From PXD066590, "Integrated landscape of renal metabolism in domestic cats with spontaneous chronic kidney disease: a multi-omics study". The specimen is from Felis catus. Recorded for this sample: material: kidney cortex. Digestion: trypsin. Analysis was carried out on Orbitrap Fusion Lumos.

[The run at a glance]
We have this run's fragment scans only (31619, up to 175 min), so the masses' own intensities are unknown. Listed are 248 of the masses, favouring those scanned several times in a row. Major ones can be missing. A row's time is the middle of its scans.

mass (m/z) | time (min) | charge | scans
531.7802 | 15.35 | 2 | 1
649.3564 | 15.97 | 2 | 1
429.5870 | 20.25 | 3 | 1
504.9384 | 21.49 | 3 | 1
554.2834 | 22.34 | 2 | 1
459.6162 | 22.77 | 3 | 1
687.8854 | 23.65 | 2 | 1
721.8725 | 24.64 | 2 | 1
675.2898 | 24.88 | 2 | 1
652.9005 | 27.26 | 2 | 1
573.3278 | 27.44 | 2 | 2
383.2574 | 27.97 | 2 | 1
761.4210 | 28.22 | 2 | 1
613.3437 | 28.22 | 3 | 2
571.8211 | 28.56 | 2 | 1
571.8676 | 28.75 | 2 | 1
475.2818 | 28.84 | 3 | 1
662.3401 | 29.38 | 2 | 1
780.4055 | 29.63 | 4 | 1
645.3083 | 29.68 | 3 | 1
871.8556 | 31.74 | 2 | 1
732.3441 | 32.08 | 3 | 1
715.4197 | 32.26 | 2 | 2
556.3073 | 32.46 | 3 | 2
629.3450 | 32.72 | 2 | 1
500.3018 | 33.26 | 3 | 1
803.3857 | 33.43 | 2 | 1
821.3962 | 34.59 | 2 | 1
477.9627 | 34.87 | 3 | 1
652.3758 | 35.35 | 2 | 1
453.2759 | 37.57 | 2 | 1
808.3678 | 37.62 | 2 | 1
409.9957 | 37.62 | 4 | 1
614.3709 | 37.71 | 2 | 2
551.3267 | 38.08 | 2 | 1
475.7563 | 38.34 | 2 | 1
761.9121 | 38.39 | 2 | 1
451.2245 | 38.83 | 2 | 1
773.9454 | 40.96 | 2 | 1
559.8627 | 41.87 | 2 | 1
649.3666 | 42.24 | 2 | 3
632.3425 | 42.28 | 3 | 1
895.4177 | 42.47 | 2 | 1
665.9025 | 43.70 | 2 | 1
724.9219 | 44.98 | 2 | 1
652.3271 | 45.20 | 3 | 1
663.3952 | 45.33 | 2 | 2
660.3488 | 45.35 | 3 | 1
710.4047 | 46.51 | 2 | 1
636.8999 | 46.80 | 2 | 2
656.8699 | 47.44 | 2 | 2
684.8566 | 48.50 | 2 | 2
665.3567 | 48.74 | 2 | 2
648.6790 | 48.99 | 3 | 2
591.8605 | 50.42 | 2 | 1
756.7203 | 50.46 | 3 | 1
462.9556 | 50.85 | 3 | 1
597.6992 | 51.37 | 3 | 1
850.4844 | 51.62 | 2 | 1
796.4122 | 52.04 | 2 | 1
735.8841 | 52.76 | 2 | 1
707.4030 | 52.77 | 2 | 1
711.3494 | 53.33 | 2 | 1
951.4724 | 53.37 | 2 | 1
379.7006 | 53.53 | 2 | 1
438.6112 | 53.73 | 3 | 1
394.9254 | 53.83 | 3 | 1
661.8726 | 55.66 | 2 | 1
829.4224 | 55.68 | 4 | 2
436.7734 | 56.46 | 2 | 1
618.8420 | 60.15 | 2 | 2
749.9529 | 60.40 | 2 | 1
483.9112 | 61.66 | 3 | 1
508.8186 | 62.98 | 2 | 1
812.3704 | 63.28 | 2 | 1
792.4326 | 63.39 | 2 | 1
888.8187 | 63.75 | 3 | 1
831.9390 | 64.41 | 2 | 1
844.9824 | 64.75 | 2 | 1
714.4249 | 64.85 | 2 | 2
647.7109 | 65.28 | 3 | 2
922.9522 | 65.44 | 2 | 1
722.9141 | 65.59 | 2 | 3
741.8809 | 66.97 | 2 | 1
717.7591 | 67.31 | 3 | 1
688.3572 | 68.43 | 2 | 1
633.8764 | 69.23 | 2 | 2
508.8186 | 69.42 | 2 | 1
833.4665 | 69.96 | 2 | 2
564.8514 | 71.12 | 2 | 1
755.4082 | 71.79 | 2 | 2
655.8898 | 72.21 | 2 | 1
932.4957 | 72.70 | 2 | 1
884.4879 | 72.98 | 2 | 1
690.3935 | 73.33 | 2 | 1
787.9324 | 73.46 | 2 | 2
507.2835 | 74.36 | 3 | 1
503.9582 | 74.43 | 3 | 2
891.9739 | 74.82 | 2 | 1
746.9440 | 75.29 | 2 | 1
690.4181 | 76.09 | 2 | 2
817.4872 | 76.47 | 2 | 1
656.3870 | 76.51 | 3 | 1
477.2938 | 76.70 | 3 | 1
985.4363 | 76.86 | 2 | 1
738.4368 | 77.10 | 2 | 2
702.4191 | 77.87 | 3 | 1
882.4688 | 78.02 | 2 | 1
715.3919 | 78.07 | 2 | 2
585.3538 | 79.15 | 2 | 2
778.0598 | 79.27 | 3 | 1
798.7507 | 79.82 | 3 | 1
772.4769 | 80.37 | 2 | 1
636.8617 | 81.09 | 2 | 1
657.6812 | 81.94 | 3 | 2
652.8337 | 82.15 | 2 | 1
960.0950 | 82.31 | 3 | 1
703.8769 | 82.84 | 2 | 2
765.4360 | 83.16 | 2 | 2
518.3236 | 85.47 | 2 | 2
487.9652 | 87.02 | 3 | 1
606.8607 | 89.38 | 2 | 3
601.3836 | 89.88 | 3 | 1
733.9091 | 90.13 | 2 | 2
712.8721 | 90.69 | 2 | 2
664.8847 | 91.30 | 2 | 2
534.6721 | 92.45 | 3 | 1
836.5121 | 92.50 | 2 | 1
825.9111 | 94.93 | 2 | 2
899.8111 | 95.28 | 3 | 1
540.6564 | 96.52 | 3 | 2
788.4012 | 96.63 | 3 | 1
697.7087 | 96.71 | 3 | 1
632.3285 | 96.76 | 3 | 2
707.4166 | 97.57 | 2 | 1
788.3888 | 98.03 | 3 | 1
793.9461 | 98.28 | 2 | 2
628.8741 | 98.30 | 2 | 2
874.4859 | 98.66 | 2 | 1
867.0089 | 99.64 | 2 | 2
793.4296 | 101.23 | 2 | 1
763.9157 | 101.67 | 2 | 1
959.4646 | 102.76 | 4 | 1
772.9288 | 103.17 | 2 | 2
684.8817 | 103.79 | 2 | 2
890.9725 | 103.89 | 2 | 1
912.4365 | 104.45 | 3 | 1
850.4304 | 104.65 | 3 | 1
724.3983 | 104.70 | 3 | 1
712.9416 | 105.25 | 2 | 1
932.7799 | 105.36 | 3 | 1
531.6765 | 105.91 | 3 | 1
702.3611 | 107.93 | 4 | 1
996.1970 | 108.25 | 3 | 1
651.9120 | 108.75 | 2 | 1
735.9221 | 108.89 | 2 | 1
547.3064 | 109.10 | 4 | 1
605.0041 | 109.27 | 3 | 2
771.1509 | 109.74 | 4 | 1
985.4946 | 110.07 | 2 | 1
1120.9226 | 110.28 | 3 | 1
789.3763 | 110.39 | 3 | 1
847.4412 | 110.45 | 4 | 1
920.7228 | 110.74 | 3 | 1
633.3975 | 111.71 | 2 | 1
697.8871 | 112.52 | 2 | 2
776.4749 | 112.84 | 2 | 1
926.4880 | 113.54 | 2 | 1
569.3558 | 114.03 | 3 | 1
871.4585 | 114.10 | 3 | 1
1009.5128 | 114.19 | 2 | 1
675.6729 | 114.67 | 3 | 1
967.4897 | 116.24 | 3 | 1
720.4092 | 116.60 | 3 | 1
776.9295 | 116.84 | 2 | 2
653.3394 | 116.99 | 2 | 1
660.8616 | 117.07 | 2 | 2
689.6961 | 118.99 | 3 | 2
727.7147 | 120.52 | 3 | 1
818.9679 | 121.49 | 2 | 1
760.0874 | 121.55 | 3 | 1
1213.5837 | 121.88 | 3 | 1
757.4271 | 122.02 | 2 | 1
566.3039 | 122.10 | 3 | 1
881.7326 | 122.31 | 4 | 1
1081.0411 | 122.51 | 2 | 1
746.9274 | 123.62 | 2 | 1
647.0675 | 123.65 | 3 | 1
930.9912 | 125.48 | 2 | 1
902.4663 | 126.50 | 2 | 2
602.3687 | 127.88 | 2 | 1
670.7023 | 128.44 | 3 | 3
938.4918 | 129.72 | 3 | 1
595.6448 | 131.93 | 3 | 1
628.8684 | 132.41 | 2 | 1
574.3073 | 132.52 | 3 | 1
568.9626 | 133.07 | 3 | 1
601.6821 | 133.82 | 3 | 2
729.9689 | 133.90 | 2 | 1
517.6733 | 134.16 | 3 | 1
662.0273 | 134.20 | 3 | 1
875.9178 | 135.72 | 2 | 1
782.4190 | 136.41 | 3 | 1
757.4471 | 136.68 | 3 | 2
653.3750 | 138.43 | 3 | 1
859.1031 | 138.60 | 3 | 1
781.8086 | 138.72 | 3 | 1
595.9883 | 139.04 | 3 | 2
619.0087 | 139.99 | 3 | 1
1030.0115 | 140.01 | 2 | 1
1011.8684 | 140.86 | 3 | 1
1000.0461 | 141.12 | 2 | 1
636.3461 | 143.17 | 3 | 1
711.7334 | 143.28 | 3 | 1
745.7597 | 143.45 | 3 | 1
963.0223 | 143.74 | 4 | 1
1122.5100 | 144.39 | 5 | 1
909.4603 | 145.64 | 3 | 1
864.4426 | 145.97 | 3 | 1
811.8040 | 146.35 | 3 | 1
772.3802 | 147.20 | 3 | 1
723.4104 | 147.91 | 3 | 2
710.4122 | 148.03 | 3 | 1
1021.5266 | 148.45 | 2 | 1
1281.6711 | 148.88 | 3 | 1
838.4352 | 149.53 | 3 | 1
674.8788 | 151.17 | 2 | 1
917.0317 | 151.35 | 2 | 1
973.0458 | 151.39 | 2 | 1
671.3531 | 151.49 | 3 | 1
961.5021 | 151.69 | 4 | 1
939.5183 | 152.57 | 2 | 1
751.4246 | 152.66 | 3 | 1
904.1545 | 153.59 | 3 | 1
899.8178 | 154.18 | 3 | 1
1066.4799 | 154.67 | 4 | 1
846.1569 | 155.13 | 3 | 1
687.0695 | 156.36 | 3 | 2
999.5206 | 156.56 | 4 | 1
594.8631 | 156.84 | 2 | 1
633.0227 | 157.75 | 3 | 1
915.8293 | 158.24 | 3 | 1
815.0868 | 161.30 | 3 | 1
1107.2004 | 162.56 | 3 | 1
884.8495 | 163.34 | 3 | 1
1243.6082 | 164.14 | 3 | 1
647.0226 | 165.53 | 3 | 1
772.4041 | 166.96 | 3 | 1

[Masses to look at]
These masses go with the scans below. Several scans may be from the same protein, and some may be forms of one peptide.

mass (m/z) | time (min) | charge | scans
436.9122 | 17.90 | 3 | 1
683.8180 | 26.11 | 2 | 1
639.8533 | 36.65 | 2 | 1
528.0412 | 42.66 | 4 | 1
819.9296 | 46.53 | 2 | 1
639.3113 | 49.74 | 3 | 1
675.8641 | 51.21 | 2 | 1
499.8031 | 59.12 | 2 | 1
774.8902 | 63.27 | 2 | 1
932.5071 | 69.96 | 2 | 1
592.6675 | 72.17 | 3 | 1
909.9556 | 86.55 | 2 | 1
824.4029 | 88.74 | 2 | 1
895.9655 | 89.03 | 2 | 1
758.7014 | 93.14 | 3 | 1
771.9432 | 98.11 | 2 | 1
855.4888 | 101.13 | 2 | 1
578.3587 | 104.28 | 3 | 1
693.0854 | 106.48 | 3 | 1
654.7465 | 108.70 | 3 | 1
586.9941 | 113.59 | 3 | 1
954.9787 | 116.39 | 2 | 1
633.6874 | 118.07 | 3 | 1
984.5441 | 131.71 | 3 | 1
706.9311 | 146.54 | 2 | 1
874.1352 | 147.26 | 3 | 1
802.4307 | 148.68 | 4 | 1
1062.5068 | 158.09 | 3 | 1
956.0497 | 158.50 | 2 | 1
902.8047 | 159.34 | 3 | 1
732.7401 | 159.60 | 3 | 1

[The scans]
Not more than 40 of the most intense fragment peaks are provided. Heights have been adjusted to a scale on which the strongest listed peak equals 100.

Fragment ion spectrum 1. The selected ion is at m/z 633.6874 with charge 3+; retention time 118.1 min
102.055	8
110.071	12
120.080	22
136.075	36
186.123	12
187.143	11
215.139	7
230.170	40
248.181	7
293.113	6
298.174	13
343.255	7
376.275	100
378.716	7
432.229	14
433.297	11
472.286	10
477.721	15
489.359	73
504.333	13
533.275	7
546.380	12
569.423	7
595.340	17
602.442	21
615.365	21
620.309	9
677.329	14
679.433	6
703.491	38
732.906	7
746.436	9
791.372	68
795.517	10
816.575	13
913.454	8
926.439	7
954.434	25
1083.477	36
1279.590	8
Best match: (+229.16)-SDTSGNYEITLLK(+229.16) - 0.99
Protein: Annexin (ANXA3, A0ABI7ZDA7)
Ion assignments:
102.055	immonium E
136.075	immonium Y
187.143	int IT-CO
215.139	int IT
230.170	cleaved tag
293.113	int YE
376.275	y1
432.229	b2
489.359	y2
533.275	b3
602.442	y3
620.309	b4
677.329	b5
703.491	y4
791.372	b6
816.575	y5
926.439	a7
954.434	b7
1083.477	b8
1279.590	b10-H2O

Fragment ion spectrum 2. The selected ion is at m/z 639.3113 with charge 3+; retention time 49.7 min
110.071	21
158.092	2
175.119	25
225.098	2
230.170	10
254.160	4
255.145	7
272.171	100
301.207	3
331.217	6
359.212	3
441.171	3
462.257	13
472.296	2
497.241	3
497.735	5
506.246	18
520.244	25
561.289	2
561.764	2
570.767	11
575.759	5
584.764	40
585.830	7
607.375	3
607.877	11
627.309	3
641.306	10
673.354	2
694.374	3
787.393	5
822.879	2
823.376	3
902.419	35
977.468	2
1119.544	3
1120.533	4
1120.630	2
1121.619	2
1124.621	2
Best match: (+229.16)-TMPGGNDHEIFTDPR - 0.99
Protein: Phosphomannomutase (PMM2, A0ABI7WP65)
Ion assignments:
110.071	immonium H
158.092	y1-NH3
175.119	y1
230.170	cleaved tag
254.160	y2-H2O
255.145	y2-NH3
272.171	y2
331.217	b1
441.171	int PGGND
462.257	b2
520.244	b8++
575.759	b9-H2O++
584.764	b9++
641.306	b10++
673.354	b5
787.393	b6
822.879	b13++
823.376	b13++ iso1
902.419	b7

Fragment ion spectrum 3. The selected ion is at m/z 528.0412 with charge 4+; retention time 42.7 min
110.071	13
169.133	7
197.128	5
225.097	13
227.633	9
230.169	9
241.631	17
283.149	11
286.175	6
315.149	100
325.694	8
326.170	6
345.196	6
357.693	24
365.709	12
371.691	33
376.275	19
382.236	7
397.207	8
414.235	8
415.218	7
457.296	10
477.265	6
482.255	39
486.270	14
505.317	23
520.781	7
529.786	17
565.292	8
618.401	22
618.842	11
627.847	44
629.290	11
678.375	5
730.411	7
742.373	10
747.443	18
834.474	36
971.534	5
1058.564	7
Best match: (+229.16)-DHM(+15.99)LIPVSHSELEK(+229.16) - 0.99
Protein: Dimethylargininase (DDAH1, A0ABI7YPM5)
Ion assignments:
110.071	immonium H
169.133	int PV-CO
197.128	int PV
225.097	int SH
230.169	cleaved tag
241.631	b2++
315.149	b3++
345.196	b1
365.709	y4-NH3++
371.691	b4++
376.275	y1
477.265	y6-H2O++
482.255	b2
486.270	y6++
505.317	y2
520.781	y7-H2O++
529.786	y7++
565.292	b3-CH4SO
618.401	y3
618.842	y9-H2O++
627.847	y9++
629.290	b3
678.375	b4-CH4SO
730.411	y4-NH3
742.373	b4
747.443	y4
834.474	y5
971.534	y6
1058.564	y7

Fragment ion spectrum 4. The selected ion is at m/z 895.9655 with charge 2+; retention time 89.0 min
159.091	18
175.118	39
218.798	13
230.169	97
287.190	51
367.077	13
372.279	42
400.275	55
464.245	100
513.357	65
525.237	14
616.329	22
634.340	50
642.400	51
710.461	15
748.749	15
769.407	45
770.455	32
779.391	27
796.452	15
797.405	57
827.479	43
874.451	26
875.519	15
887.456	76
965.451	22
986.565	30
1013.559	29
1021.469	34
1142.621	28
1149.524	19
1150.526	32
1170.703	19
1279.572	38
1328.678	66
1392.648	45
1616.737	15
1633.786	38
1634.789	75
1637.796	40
Best match: (+229.16)-GILEQGWQADSTTR - 0.99
Protein: COP9 signalosome complex subunit 8 (A0ABI7WWX5)
Ion assignments:
159.091	immonium W
175.118	y1
230.169	cleaved tag
287.190	b1
372.279	a2
400.275	b2
464.245	y4
513.357	b3
642.400	b4
770.455	b5
827.479	b6
887.456	p-NH3++
1013.559	b7
1021.469	y9
1149.524	y10

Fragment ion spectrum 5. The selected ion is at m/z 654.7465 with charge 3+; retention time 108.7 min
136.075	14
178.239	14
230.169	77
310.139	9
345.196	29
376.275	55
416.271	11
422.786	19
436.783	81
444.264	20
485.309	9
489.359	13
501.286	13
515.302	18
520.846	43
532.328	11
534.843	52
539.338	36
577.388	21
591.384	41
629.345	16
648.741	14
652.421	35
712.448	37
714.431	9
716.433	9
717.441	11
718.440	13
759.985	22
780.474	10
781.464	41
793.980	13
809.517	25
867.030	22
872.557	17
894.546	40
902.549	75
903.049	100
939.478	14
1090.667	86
Best match: (+229.16)-DVAK(+229.16)PVIELYK(+229.16) - 0.99
Protein: Adenylate kinase 4, mitochondrial (AK4, A0ABI7YM48)
Ion assignments:
136.075	immonium Y
230.169	cleaved tag
345.196	b1
376.275	y1
416.271	a2
436.783	b4++
444.264	b2
485.309	b5++
515.302	b3
534.843	b6++
539.338	y2
591.384	b7++
648.741	p-H2O+++
652.421	y3
712.448	b9++
759.985	y9++
781.464	y4
793.980	b10++
809.517	y10++
872.557	b4
894.546	y5
1090.667	y7

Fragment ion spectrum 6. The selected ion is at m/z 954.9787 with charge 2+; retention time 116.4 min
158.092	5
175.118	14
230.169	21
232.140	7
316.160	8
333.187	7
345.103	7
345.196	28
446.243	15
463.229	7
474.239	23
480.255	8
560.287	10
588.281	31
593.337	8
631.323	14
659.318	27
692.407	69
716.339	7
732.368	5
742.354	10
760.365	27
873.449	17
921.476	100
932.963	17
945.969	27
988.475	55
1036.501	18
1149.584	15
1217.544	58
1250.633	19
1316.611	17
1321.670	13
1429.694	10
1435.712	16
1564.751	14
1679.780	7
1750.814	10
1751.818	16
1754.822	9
Best match: (+229.16)-DENATLDGGDVLFTGR - 0.99
Protein: Dimethylargininase (DDAH1, A0ABI7YPM5)
Ion assignments:
158.092	y1-NH3
175.118	y1
230.169	cleaved tag
232.140	y2
316.160	y3-NH3
333.187	y3
345.103	int DGGD
345.196	b1
446.243	a2
463.229	y4-NH3
474.239	b2
480.255	y4
560.287	a3
588.281	b3
593.337	y5
631.323	a4
659.318	b4
692.407	y6
732.368	a5
742.354	b5-H2O
760.365	b5
873.449	b6
921.476	y9
945.969	p-H2O++
988.475	b7
1036.501	y10
1149.584	y11
1217.544	b10
1250.633	y12
1316.611	b11
1321.670	y13
1429.694	b12
1435.712	y14
1564.751	y15

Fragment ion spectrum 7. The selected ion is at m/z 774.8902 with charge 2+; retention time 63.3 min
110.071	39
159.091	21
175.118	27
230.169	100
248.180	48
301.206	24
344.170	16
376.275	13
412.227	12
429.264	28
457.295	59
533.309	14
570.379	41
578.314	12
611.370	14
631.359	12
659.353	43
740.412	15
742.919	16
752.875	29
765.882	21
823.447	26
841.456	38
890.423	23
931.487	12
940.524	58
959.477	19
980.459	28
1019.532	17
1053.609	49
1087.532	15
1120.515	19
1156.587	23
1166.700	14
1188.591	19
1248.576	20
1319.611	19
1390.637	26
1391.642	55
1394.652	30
Best match: (+229.16)-AQTEWNAGTWR - 0.99
Protein: Secretory carrier-associated membrane protein (SCAMP4, A0ABI8AS23)
Ion assignments:
159.091	immonium W
175.118	y1
230.169	cleaved tag
301.206	b1
344.170	y2-NH3
429.264	b2
631.359	a4
659.353	b4
765.882	p-H2O++
890.423	y7
959.477	b6
1087.532	b8
1120.515	y9
1248.576	y10

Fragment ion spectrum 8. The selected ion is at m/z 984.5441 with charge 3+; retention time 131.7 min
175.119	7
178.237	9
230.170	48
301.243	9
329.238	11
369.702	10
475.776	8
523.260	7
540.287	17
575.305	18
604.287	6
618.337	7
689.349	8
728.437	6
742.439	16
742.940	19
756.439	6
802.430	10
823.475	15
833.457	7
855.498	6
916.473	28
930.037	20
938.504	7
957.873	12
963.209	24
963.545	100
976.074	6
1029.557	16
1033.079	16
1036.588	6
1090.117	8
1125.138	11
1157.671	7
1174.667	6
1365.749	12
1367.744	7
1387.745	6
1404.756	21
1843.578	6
Best match: (+229.16)-VMDNLNLPK(+229.16)PQQIDIAVPANM(+15.99)R - 0.99
Protein: Metallo-beta-lactamase domain-containing protein (ETHE1, A0ABI7Z1N7)
Ion assignments:
175.119	y1
230.170	cleaved tag
301.243	a1
329.238	b1
540.287	y5-CH4SO
575.305	b3
604.287	y5
689.349	b4
742.439	b9++
742.940	b9++ iso1
802.430	b5
823.475	y8-CH4SO
916.473	b6
938.504	y9-CH4SO
963.209	p-CH4SO+++
1029.557	b7
1033.079	b14++
1125.138	b16++
1174.667	b17++
1404.756	y13-CH4SO

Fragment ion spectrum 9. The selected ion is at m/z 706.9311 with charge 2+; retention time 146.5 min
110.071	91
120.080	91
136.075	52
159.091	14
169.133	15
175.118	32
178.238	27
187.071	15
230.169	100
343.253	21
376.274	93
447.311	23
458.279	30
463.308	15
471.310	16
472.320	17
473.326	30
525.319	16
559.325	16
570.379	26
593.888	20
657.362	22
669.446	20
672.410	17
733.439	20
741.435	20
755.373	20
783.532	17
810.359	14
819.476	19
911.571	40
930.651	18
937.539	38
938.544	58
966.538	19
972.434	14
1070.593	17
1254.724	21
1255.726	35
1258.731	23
Best match: (+229.16)-LDTIFFAK(+229.16) - 0.99
Protein: Ubiquitin carboxyl-terminal hydrolase (UCHL5, A0ABI7Y4R4)
Ion assignments:
120.080	immonium F
230.169	cleaved tag
343.253	b1
376.274	y1
447.311	y2
458.279	b2
559.325	b3
672.410	b4
819.476	b5
938.544	y6-NH3
966.538	b6
1070.593	y7

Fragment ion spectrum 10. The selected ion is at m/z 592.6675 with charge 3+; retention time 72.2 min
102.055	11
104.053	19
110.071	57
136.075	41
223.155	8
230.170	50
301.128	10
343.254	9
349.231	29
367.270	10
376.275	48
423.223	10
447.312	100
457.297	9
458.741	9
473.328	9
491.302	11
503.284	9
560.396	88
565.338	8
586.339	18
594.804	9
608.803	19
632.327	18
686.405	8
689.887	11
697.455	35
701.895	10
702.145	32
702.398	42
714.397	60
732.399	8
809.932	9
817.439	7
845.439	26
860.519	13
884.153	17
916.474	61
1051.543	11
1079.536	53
Best match: (+229.16)-GIGEQMAYHLAK(+229.16) - 0.99
Protein: 11-beta-hydroxysteroid dehydrogenase 1 (HSD11B1, A0ABI7W8E6)
Ion assignments:
102.055	immonium E
104.053	immonium M
110.071	immonium H
136.075	immonium Y
230.170	cleaved tag
301.128	int YH
349.231	y4++
376.275	y1
447.312	y2
457.297	b3
560.396	y3
586.339	b4
608.803	b9++
686.405	a5
697.455	y4
714.397	b5
817.439	a6
845.439	b6
860.519	y5
916.474	b7
1051.543	a8
1079.536	b8

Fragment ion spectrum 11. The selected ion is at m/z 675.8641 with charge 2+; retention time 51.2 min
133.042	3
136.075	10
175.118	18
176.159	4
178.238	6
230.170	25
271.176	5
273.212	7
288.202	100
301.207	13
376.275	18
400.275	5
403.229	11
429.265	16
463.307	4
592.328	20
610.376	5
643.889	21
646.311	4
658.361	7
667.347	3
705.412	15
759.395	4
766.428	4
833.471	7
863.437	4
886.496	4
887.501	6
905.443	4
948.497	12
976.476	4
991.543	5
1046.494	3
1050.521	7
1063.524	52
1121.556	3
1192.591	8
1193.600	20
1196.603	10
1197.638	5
Best match: (+229.16)-AQYLQN(+0.98)DIR - 0.98
Protein: DSBA-like thioredoxin domain-containing protein (GSTK1, A0ABI7Y9V5)
Ion assignments:
136.075	immonium Y
175.118	y1
230.170	cleaved tag
271.176	y2-NH3
273.212	a1
288.202	y2
301.207	b1
403.229	y3
429.265	b2
592.328	b3
646.311	y5
667.347	p-NH3++
705.412	b4
759.395	y6
833.471	b5
948.497	b6
1046.494	b7-NH3
1050.521	y8
1063.524	b7

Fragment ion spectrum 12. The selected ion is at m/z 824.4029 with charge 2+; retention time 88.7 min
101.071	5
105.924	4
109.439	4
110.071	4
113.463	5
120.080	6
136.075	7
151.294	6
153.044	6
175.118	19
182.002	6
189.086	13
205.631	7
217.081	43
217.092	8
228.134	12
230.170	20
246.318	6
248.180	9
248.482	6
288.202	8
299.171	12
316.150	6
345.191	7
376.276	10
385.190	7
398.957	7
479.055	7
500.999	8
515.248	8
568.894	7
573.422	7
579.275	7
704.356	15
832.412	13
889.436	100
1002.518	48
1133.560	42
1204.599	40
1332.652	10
Best match: SEVQAMLGQSAEELR - 0.99
Protein: Apolipoprotein E (NOP53, A0ABI7Y5R7)
Ion assignments:
101.071	immonium Q
175.118	y1
189.086	a2
217.081	b2
228.134	int VQ
288.202	y2
299.171	int VQA
316.150	b3
515.248	b5
704.356	y6
832.412	y7
889.436	y8
1002.518	y9
1133.560	y10
1204.599	y11
1332.652	y12

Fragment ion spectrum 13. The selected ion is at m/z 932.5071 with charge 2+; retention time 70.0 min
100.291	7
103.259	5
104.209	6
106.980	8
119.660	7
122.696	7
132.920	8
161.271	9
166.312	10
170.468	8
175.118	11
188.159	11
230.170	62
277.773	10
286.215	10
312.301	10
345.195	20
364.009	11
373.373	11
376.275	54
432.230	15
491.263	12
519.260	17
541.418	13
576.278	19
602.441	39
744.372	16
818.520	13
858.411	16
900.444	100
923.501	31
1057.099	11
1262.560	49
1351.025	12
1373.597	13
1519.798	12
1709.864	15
Best match: (+229.16)-DSSGPANSTTDLLK(+229.16) - 0.99
Protein: Tensin 1 (TNS1, A0ABI7Y9K7)
Ion assignments:
230.170	cleaved tag
345.195	b1
376.275	y1
432.230	b2
491.263	a3
519.260	b3
576.278	b4
602.441	y3
744.372	b6
818.520	y5
858.411	b7
923.501	p-H2O++
1262.560	b11
1519.798	y13

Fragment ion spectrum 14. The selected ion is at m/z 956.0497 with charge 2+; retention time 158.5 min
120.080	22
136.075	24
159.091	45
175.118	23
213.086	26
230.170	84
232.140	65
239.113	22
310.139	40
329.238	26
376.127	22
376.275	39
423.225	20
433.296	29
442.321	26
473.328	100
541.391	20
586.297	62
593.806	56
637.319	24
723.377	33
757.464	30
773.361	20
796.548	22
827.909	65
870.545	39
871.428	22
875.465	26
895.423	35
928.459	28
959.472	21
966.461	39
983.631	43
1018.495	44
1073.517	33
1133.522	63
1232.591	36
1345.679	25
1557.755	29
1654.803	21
Best match: (+229.16)-VLVSELIPWAVQN(+0.98)GR - 0.95
Protein: Ubiquinone biosynthesis protein COQ4 homolog, mitochondrial (COQ4, A0ABI7YQB4)
Ion assignments:
159.091	immonium W
175.118	y1
230.170	cleaved tag
232.140	y2
329.238	b1
442.321	b2
541.391	b3
757.464	b5
870.545	b6
928.459	y8
983.631	b7

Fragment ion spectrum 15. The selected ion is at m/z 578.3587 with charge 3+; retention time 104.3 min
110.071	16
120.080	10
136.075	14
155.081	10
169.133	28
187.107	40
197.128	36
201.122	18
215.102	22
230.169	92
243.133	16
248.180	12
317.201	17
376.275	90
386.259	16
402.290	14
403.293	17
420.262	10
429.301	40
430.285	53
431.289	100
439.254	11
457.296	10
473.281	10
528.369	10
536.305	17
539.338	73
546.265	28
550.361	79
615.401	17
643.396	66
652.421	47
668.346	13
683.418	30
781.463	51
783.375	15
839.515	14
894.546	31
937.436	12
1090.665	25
Against scan 5, this peptide measures about 229.16 Da lighter. Shared peaks include that scan's y1, y2, y3, y4, y5 and y7. Moved by the same mass, divided by the ion's charge: scan 5's b2 to 215.102, b4 to 643.396, b6++ to 420.262.
Best match: DVAK(+229.16)PVIELYK(+229.16) - 0.99
Protein: Adenylate kinase 4, mitochondrial (AK4, A0ABI7YM48)
Ion assignments:
136.075	immonium Y
187.107	a2
215.102	b2
230.169	cleaved tag
376.275	y1
420.262	b6++
439.254	int PVIE
528.369	int VAK(+229.16)
539.338	y2
615.401	a4
643.396	b4
652.421	y3
781.463	y4
839.515	b6
894.546	y5
1090.665	y7

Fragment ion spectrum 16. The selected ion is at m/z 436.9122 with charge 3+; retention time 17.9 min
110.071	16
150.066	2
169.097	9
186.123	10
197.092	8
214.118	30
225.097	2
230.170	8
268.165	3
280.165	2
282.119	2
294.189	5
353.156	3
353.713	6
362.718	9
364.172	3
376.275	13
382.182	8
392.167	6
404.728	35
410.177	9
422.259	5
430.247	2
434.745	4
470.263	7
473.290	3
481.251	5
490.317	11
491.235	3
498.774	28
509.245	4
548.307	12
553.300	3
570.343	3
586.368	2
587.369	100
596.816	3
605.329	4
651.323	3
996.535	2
Best match: unknown

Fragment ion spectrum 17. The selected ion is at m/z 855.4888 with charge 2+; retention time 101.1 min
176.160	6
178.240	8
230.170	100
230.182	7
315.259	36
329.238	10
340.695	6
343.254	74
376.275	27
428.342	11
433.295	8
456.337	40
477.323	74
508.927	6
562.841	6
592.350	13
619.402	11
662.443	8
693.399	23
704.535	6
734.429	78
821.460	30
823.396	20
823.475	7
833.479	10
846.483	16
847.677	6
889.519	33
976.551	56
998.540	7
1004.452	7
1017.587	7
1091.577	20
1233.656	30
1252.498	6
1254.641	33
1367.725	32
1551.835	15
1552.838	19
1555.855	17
Best match: (+229.16)-IIYDSPVTDTK(+229.16) - 0.99
Protein: Acyl-CoA synthetase short-chain family member 3, mitochondrial (ACSS3, A0ABI7XHX6)
Ion assignments:
230.170	cleaved tag
315.259	a1
343.254	b1
376.275	y1
428.342	a2
456.337	b2
477.323	y2
592.350	y3
619.402	b3
693.399	y4
734.429	b4
821.460	b5
846.483	p-H2O++
889.519	y6
976.551	y7
1017.587	b7
1091.577	y8
1233.656	b9
1254.641	y9
1367.725	y10

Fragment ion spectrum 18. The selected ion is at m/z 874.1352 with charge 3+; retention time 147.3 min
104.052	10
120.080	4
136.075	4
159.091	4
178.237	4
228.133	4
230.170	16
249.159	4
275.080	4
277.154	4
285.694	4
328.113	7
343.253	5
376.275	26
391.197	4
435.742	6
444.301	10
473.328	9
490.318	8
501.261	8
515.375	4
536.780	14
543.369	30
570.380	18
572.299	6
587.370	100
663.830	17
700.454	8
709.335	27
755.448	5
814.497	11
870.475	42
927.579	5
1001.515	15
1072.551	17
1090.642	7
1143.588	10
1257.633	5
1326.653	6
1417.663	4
Best match: (+229.16)-LTVPDDMAANC(+57.02)IYLNIPNK(+229.16) - 0.99
Protein: Dimethylargininase (DDAH1, A0ABI7YPM5)
Ion assignments:
104.052	immonium M
136.075	immonium Y
228.133	int LN
230.170	cleaved tag
249.159	int IY-CO
275.080	int NC(+57.02)
277.154	int IY
328.113	int PDD
343.253	b1
376.275	y1
391.197	int YLN
444.301	b2
490.318	y2
515.375	a3
543.369	b3
587.370	y3
700.454	y4
755.448	b5
814.497	y5
870.475	b6
927.579	y6
1001.515	b7
1072.551	b8
1090.642	y7
1143.588	b9
1257.633	b10
1417.663	b11

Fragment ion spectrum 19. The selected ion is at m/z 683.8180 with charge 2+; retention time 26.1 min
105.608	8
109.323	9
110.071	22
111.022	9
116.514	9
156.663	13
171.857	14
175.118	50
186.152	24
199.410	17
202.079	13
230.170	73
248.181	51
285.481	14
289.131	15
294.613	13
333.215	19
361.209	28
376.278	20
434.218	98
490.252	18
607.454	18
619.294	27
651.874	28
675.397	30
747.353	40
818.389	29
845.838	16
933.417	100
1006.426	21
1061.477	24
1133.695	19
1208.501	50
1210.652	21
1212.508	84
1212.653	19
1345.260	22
Best match: (+229.16)-MEEQADQMR - 0.99
Protein: Apolipoprotein E (NOP53, A0ABI7Y5R7)
Ion assignments:
175.118	y1
230.170	cleaved tag
289.131	y2-NH3
333.215	a1
361.209	b1
434.218	y3
490.252	b2
619.294	b3
747.353	b4
818.389	b5
933.417	b6
1006.426	y8
1061.477	b7

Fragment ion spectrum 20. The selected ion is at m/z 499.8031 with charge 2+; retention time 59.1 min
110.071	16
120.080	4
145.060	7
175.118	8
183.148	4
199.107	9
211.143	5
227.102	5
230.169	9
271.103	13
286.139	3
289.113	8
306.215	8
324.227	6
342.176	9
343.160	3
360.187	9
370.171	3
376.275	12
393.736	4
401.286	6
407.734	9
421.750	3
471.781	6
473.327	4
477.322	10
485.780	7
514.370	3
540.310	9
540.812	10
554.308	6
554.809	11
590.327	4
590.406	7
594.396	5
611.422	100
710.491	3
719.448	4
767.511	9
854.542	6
Best match: SGSGVPILLR - 0.99
Protein: Metallo-beta-lactamase domain-containing protein (ETHE1, A0ABI7Z1N7)
Ion assignments:
145.060	b2
175.118	y1
183.148	int PI-CO
211.143	int PI
271.103	b4-H2O
289.113	b4
306.215	y5++
324.227	int PIL
370.171	b5-H2O
401.286	y3
514.370	y4
594.396	y5-NH3
611.422	y5
710.491	y6
767.511	y7
854.542	y8

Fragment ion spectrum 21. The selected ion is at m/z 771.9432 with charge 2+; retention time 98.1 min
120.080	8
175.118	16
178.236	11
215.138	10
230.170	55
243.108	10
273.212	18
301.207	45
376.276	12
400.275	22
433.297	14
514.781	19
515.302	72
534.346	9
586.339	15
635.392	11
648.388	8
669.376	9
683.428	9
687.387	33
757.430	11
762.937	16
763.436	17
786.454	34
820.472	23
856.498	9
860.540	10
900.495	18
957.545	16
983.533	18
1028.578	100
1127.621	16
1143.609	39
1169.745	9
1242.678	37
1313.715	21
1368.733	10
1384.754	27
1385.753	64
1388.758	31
Best match: (+229.16)-AVDATVNQVLAGR - 0.99
Protein: Protein disulfide-isomerase A6 (PDIA6, A0ABI7X3W3)
Ion assignments:
175.118	y1
230.170	cleaved tag
243.108	int NQ
273.212	a1
301.207	b1
400.275	b2
515.302	b3
586.339	b4
669.376	b5-H2O
687.387	b5
757.430	y7
762.937	p-H2O++
763.436	p-NH3++
786.454	b6
856.498	y8
900.495	b7
957.545	y9
1028.578	y10
1127.621	b9
1143.609	y11
1242.678	y12

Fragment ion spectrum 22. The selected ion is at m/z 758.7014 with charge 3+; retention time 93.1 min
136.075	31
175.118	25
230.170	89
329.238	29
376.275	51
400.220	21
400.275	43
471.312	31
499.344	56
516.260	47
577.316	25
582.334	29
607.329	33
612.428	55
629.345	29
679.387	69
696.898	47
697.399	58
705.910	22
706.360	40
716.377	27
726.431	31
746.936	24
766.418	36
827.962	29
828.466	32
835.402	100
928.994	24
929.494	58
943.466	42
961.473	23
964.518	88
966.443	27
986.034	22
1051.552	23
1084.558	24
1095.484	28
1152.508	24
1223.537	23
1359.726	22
Best match: (+229.16)-EAFEEMEGASPTSPPPGGVR - 0.99
Protein: Tensin 1 (TNS1, A0ABI7Y9K7)
Ion assignments:
175.118	y1
230.170	cleaved tag
577.316	b3
582.334	y6
679.387	y7
706.360	b4
766.418	y8
835.402	b5
964.518	y10
966.443	b6
1051.552	y11
1095.484	b7
1152.508	b8
1223.537	b9

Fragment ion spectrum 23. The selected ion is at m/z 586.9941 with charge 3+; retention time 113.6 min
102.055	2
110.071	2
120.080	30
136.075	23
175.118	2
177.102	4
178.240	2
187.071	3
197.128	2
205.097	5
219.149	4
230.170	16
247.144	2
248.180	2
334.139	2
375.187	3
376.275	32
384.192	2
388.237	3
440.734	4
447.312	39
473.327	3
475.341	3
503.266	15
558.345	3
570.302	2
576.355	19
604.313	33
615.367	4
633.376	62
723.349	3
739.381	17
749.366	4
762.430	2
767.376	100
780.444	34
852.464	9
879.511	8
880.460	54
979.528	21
Best match: (+229.16)-ASDTYIVFGEAK(+229.16) - 0.99
Protein: NAC-A/B domain-containing protein (NACA, A0ABI7X7B7)
Ion assignments:
102.055	immonium E
120.080	immonium F
136.075	immonium Y
177.102	int FG-CO
187.071	int GE
205.097	int FG
219.149	int VF-CO
230.170	cleaved tag
247.144	int VF
334.139	int FGE
376.275	y1
388.237	b2
447.312	y2
503.266	b3
558.345	y3-H2O
576.355	y3
604.313	b4
615.367	y4-H2O
633.376	y4
739.381	a5
749.366	b5-H2O
762.430	y5-H2O
767.376	b5
780.444	y5
852.464	a6
879.511	y6
880.460	b6
979.528	b7

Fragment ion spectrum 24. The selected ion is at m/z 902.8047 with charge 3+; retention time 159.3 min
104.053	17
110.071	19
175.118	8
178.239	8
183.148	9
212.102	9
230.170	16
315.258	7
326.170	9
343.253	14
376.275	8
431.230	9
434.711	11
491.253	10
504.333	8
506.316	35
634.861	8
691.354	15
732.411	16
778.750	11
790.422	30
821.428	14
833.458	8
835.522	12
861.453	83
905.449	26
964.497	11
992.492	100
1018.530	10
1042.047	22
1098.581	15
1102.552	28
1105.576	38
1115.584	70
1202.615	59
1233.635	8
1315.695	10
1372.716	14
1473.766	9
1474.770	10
Best match: (+229.16)-IYPEEMIQTGISPIDVMNSIAR - 0.99
Protein: Vacuolar proton pump subunit B (ATP6V1B1, A0ABI7XNK7)
Ion assignments:
104.053	immonium M
175.118	y1
230.170	cleaved tag
315.258	a1
326.170	int PID
343.253	b1
506.316	b2
691.354	y6
732.411	b4
790.422	y7
833.458	a5
861.453	b5
905.449	y8
964.497	a6
992.492	b6
1018.530	y9
1105.576	b7
1115.584	y10
1202.615	y11
1233.635	b8
1315.695	y12
1372.716	y13
1473.766	y14
1474.770	y14 iso1

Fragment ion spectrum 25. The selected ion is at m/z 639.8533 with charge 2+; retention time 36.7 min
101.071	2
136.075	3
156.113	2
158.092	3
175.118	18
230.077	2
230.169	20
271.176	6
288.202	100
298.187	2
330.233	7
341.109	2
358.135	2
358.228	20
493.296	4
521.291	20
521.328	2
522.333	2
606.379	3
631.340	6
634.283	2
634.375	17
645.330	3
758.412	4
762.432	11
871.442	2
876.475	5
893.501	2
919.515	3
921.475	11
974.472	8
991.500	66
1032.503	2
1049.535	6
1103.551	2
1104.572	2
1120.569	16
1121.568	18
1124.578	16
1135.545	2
Against scan 11, this peptide measures about 72.02 Da lighter. Shared peaks include scan 11's y1 and y2. Moved by the same mass: that scan's b6 to 876.475 (b5 here), b7 to 991.500 (b6 here).
Best match: (+229.16)-QYLQNDIR - 0.99
Protein: DSBA-like thioredoxin domain-containing protein (GSTK1, A0ABI7Y9V5)
Ion assignments:
101.071	immonium Q
136.075	immonium Y
158.092	y1-NH3
175.118	y1
230.077	int ND
230.169	cleaved tag
271.176	y2-NH3
288.202	y2
330.233	a1
358.135	int QND
358.228	b1
493.296	a2
521.291	b2
606.379	a3
631.340	p-NH3++
634.375	b3
645.330	y5
758.412	y6
762.432	b4
876.475	b5
921.475	y7
974.472	b6-NH3
991.500	b6

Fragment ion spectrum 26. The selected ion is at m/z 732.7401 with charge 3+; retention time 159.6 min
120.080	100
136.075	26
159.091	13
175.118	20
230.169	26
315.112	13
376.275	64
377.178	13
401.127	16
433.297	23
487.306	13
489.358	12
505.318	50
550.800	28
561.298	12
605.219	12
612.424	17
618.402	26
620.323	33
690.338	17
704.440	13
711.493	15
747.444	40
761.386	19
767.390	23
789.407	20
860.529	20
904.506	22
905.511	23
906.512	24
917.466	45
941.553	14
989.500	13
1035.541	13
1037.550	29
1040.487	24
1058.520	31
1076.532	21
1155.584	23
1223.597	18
Best match: (+229.16)-LSDESLDSFLIELEK(+229.16) - 0.99
Protein: Family with sequence similarity 91 member A1 (FAM91A1, A0ABI7YF93)
Ion assignments:
120.080	immonium F
230.169	cleaved tag
376.275	y1
487.306	y6++
505.318	y2
618.402	y3
747.444	y4
761.386	b5
860.529	y5
989.500	b7
1058.520	b8-H2O
1076.532	b8
1223.597	b9

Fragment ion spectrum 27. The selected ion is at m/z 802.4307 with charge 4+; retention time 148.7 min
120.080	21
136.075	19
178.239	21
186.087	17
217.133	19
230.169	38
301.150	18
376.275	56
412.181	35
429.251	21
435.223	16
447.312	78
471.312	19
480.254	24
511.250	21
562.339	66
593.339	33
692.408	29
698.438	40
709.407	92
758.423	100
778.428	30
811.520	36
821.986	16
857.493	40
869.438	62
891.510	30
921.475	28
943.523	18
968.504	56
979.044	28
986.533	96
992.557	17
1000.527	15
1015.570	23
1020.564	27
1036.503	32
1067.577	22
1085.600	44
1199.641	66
Compared with scan 6, this peptide measures about 1297.75 Da heavier. The peaks in common include scan 6's y4, y5, y6, y9 and y10.
Best match: (+229.16)-LQLNLVEMK(+229.16)DENATLDGGDVLFTGR - 0.90
Protein: Dimethylargininase (DDAH1, A0ABI7YPM5)
Ion assignments:
120.080	immonium F
230.169	cleaved tag
471.312	b2
480.254	y4
593.339	y5
692.408	y6
698.438	b4
811.520	b5
821.986	b10++
921.475	y9
943.523	b12++
979.044	b13++
1020.564	b14-H2O++
1036.503	y10
Likely also present: (+229.16)-IDATQVEVNPFGETPEGQVVC(+57.02)FDAK(+229.16), 4+, precursor 802.91. Ions: y1 376.275, y2 447.312, y3 562.339, y4 709.407, b5 758.423, b6 857.493, y5 869.438, y6 968.504, b7 986.533, y7 1067.577, b8 1085.600, b9 1199.641

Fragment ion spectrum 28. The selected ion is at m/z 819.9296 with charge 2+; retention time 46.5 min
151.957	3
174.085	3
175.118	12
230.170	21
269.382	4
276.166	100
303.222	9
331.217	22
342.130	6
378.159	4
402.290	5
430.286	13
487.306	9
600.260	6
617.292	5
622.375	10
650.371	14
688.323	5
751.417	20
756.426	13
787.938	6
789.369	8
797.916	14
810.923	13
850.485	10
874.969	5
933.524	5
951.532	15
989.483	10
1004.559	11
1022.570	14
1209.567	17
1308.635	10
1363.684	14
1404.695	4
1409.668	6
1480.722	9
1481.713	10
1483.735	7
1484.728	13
Best match: (+229.16)-TVGYTVTAPEDTR - 0.99
Protein: Phosphomannomutase (PMM2, A0ABI7WP65)
Ion assignments:
175.118	y1
230.170	cleaved tag
276.166	y2
303.222	a1
331.217	b1
342.130	int PED
402.290	a2
430.286	b2
487.306	b3
600.260	y5-NH3
617.292	y5
622.375	a4
650.371	b4
688.323	y6
751.417	b5
789.369	y7
810.923	p-H2O++
850.485	b6
933.524	b7-H2O
951.532	b7
989.483	y9
1004.559	b8-H2O
1022.570	b8
1209.567	y11
1308.635	y12
1363.684	b11

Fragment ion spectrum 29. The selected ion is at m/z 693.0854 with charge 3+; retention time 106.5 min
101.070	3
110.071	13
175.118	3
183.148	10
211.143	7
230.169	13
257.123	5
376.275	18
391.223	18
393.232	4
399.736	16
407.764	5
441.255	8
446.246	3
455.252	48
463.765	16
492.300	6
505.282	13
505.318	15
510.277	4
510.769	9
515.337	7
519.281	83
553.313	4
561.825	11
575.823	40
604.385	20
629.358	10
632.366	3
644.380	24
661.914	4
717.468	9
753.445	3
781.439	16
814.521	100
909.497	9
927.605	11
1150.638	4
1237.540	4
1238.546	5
Best match: (+229.16)-TLAEHQQLIPLVEK(+229.16) - 0.99
Protein: Ubiquitin carboxyl-terminal hydrolase (UCHL5, A0ABI7Y4R4)
Ion assignments:
101.070	immonium Q
110.071	immonium H
183.148	int IP-CO
211.143	int IP
230.169	cleaved tag
257.123	int QQ
376.275	y1
391.223	b5++
407.764	y5++
446.246	b6-H2O++
455.252	b6++
505.318	y2
510.277	b7-H2O++
510.769	b7-NH3++
515.337	b3
519.281	b7++
575.823	b8++
604.385	y3
632.366	b9++
644.380	b4
717.468	y4
753.445	a5
781.439	b5
814.521	y5
909.497	b6
927.605	y6
1150.638	b8

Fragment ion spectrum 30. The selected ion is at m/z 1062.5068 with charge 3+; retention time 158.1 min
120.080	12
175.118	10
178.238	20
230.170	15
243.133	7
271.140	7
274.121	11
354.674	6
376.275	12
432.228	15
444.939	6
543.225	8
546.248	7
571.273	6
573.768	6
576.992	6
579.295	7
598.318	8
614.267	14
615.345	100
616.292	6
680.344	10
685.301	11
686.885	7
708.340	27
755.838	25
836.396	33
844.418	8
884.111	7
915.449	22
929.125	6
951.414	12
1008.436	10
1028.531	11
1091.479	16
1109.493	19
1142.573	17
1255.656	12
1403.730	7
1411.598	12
Best match: (+229.16)-SDFEQN(+0.98)GTMGNVC(+57.02)LFLNLANDPTIER - 0.99
Protein: Vacuolar proton pump subunit B (ATP6V1B1, A0ABI7XNK7)
Ion assignments:
120.080	immonium F
175.118	y1
230.170	cleaved tag
243.133	int IE
271.140	int GNV
274.121	int C(+57.02)L
432.228	b2
579.295	b3
598.318	y5-NH3
615.345	y5
680.344	a4
708.340	b4
836.396	b5
844.418	y7
915.449	y8
951.414	b6
1008.436	b7
1028.531	y9
1091.479	b8-H2O
1109.493	b8
1142.573	y10
1255.656	y11
1411.598	b11

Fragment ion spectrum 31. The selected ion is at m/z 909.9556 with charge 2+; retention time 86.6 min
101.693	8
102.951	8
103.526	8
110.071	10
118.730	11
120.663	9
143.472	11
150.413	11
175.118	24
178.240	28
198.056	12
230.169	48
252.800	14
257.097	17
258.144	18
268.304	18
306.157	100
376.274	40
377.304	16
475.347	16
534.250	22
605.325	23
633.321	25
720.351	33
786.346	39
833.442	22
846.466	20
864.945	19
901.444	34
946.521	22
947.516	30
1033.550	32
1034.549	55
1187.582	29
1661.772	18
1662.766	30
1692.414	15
Best match: (+229.16)-GSC(+57.02)VSLLSPGPGGDMR - 0.99
Protein: Endoglin (ENG, A0ABI8ALR9)
Ion assignments:
175.118	y1
230.169	cleaved tag
306.157	y2
534.250	b3
605.325	a4
633.321	b4
720.351	b5
786.346	y8
833.442	b6
901.444	p-NH3++
946.521	b7
1033.550	b8

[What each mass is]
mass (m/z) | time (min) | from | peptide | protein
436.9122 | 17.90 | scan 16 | unlabelled | -
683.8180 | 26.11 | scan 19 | (+229.16)-MEEQADQMR | NOP53
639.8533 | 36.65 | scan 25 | (+229.16)-QYLQNDIR | GSTK1
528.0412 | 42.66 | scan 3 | (+229.16)-DHM(+15.99)LIPVSHSELEK(+229.16) | DDAH1
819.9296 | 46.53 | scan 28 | (+229.16)-TVGYTVTAPEDTR | PMM2
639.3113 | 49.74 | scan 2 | (+229.16)-TMPGGNDHEIFTDPR | PMM2
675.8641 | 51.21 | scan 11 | (+229.16)-AQYLQN(+0.98)DIR | GSTK1
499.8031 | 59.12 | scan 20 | SGSGVPILLR | ETHE1
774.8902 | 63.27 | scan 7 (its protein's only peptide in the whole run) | (+229.16)-AQTEWNAGTWR | SCAMP4 (rests on one peptide)
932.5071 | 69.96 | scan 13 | (+229.16)-DSSGPANSTTDLLK(+229.16) | TNS1
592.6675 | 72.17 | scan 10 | (+229.16)-GIGEQMAYHLAK(+229.16) | HSD11B1
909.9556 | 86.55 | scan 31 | (+229.16)-GSC(+57.02)VSLLSPGPGGDMR | ENG
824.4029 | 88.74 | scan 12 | SEVQAMLGQSAEELR | NOP53
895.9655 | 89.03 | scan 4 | (+229.16)-GILEQGWQADSTTR | COP9 signalosome complex subunit 8 (A0ABI7WWX5)
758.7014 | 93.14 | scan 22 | (+229.16)-EAFEEMEGASPTSPPPGGVR | TNS1
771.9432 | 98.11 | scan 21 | (+229.16)-AVDATVNQVLAGR | PDIA6
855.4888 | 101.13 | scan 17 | (+229.16)-IIYDSPVTDTK(+229.16) | ACSS3
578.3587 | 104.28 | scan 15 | DVAK(+229.16)PVIELYK(+229.16) | AK4
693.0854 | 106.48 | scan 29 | (+229.16)-TLAEHQQLIPLVEK(+229.16) | UCHL5
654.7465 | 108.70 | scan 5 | (+229.16)-DVAK(+229.16)PVIELYK(+229.16) | AK4
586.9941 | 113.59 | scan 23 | (+229.16)-ASDTYIVFGEAK(+229.16) | NACA
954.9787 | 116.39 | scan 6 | (+229.16)-DENATLDGGDVLFTGR | DDAH1
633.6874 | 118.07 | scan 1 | (+229.16)-SDTSGNYEITLLK(+229.16) | ANXA3
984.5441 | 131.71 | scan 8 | (+229.16)-VMDNLNLPK(+229.16)PQQIDIAVPANM(+15.99)R | ETHE1
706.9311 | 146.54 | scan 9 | (+229.16)-LDTIFFAK(+229.16) | UCHL5
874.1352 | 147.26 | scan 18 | (+229.16)-LTVPDDMAANC(+57.02)IYLNIPNK(+229.16) | DDAH1
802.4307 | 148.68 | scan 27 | (+229.16)-LQLNLVEMK(+229.16)DENATLDGGDVLFTGR | DDAH1
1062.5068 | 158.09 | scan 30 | (+229.16)-SDFEQN(+0.98)GTMGNVC(+57.02)LFLNLANDPTIER | ATP6V1B1
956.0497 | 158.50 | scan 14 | (+229.16)-VLVSELIPWAVQN(+0.98)GR | COQ4
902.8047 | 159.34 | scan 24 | (+229.16)-IYPEEMIQTGISPIDVMNSIAR | ATP6V1B1
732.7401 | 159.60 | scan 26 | (+229.16)-LSDESLDSFLIELEK(+229.16) | FAM91A1

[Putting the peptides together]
- Scans 2 and 28: 2 peptides of Phosphomannomutase (PMM2, A0ABI7WP65). These scans cover residues 211-238 of its 246 residues.
- Scans 3, 6, 18 and 27: 4 peptides of Dimethylargininase (DDAH1, A0ABI7YPM5). These scans cover residues 112-136, 212-230 and 254-267 of its 374 residues.
- Scans 8 and 20: 2 peptides of Metallo-beta-lactamase domain-containing protein (ETHE1, A0ABI7Z1N7). These scans cover residues 17-26 and 225-246 of its 254 residues.
- Scans 9 and 29: 2 peptides of Ubiquitin carboxyl-terminal hydrolase (UCHL5, A0ABI7Y4R4). These scans cover residues 86-93 and 314-327 of its 341 residues.
- Scans 11 and 25: 2 peptides of DSBA-like thioredoxin domain-containing protein (GSTK1, A0ABI7Y9V5). These scans cover residues 63-71 of its 437 residues.
- Scans 12 and 19: 2 peptides of Apolipoprotein E (NOP53, A0ABI7Y5R7). These scans cover residues 351-365 and 463-471 of its 519 residues.
- Scans 13 and 22: 2 peptides of Tensin 1 (TNS1, A0ABI7Y9K7). These scans cover residues 1131-1150 and 1747-1760 of its 1901 residues.
- Scans 24 and 30: 2 peptides of Vacuolar proton pump subunit B (ATP6V1B1, A0ABI7XNK7). These scans cover residues 158-179 and 240-265 of its 513 residues.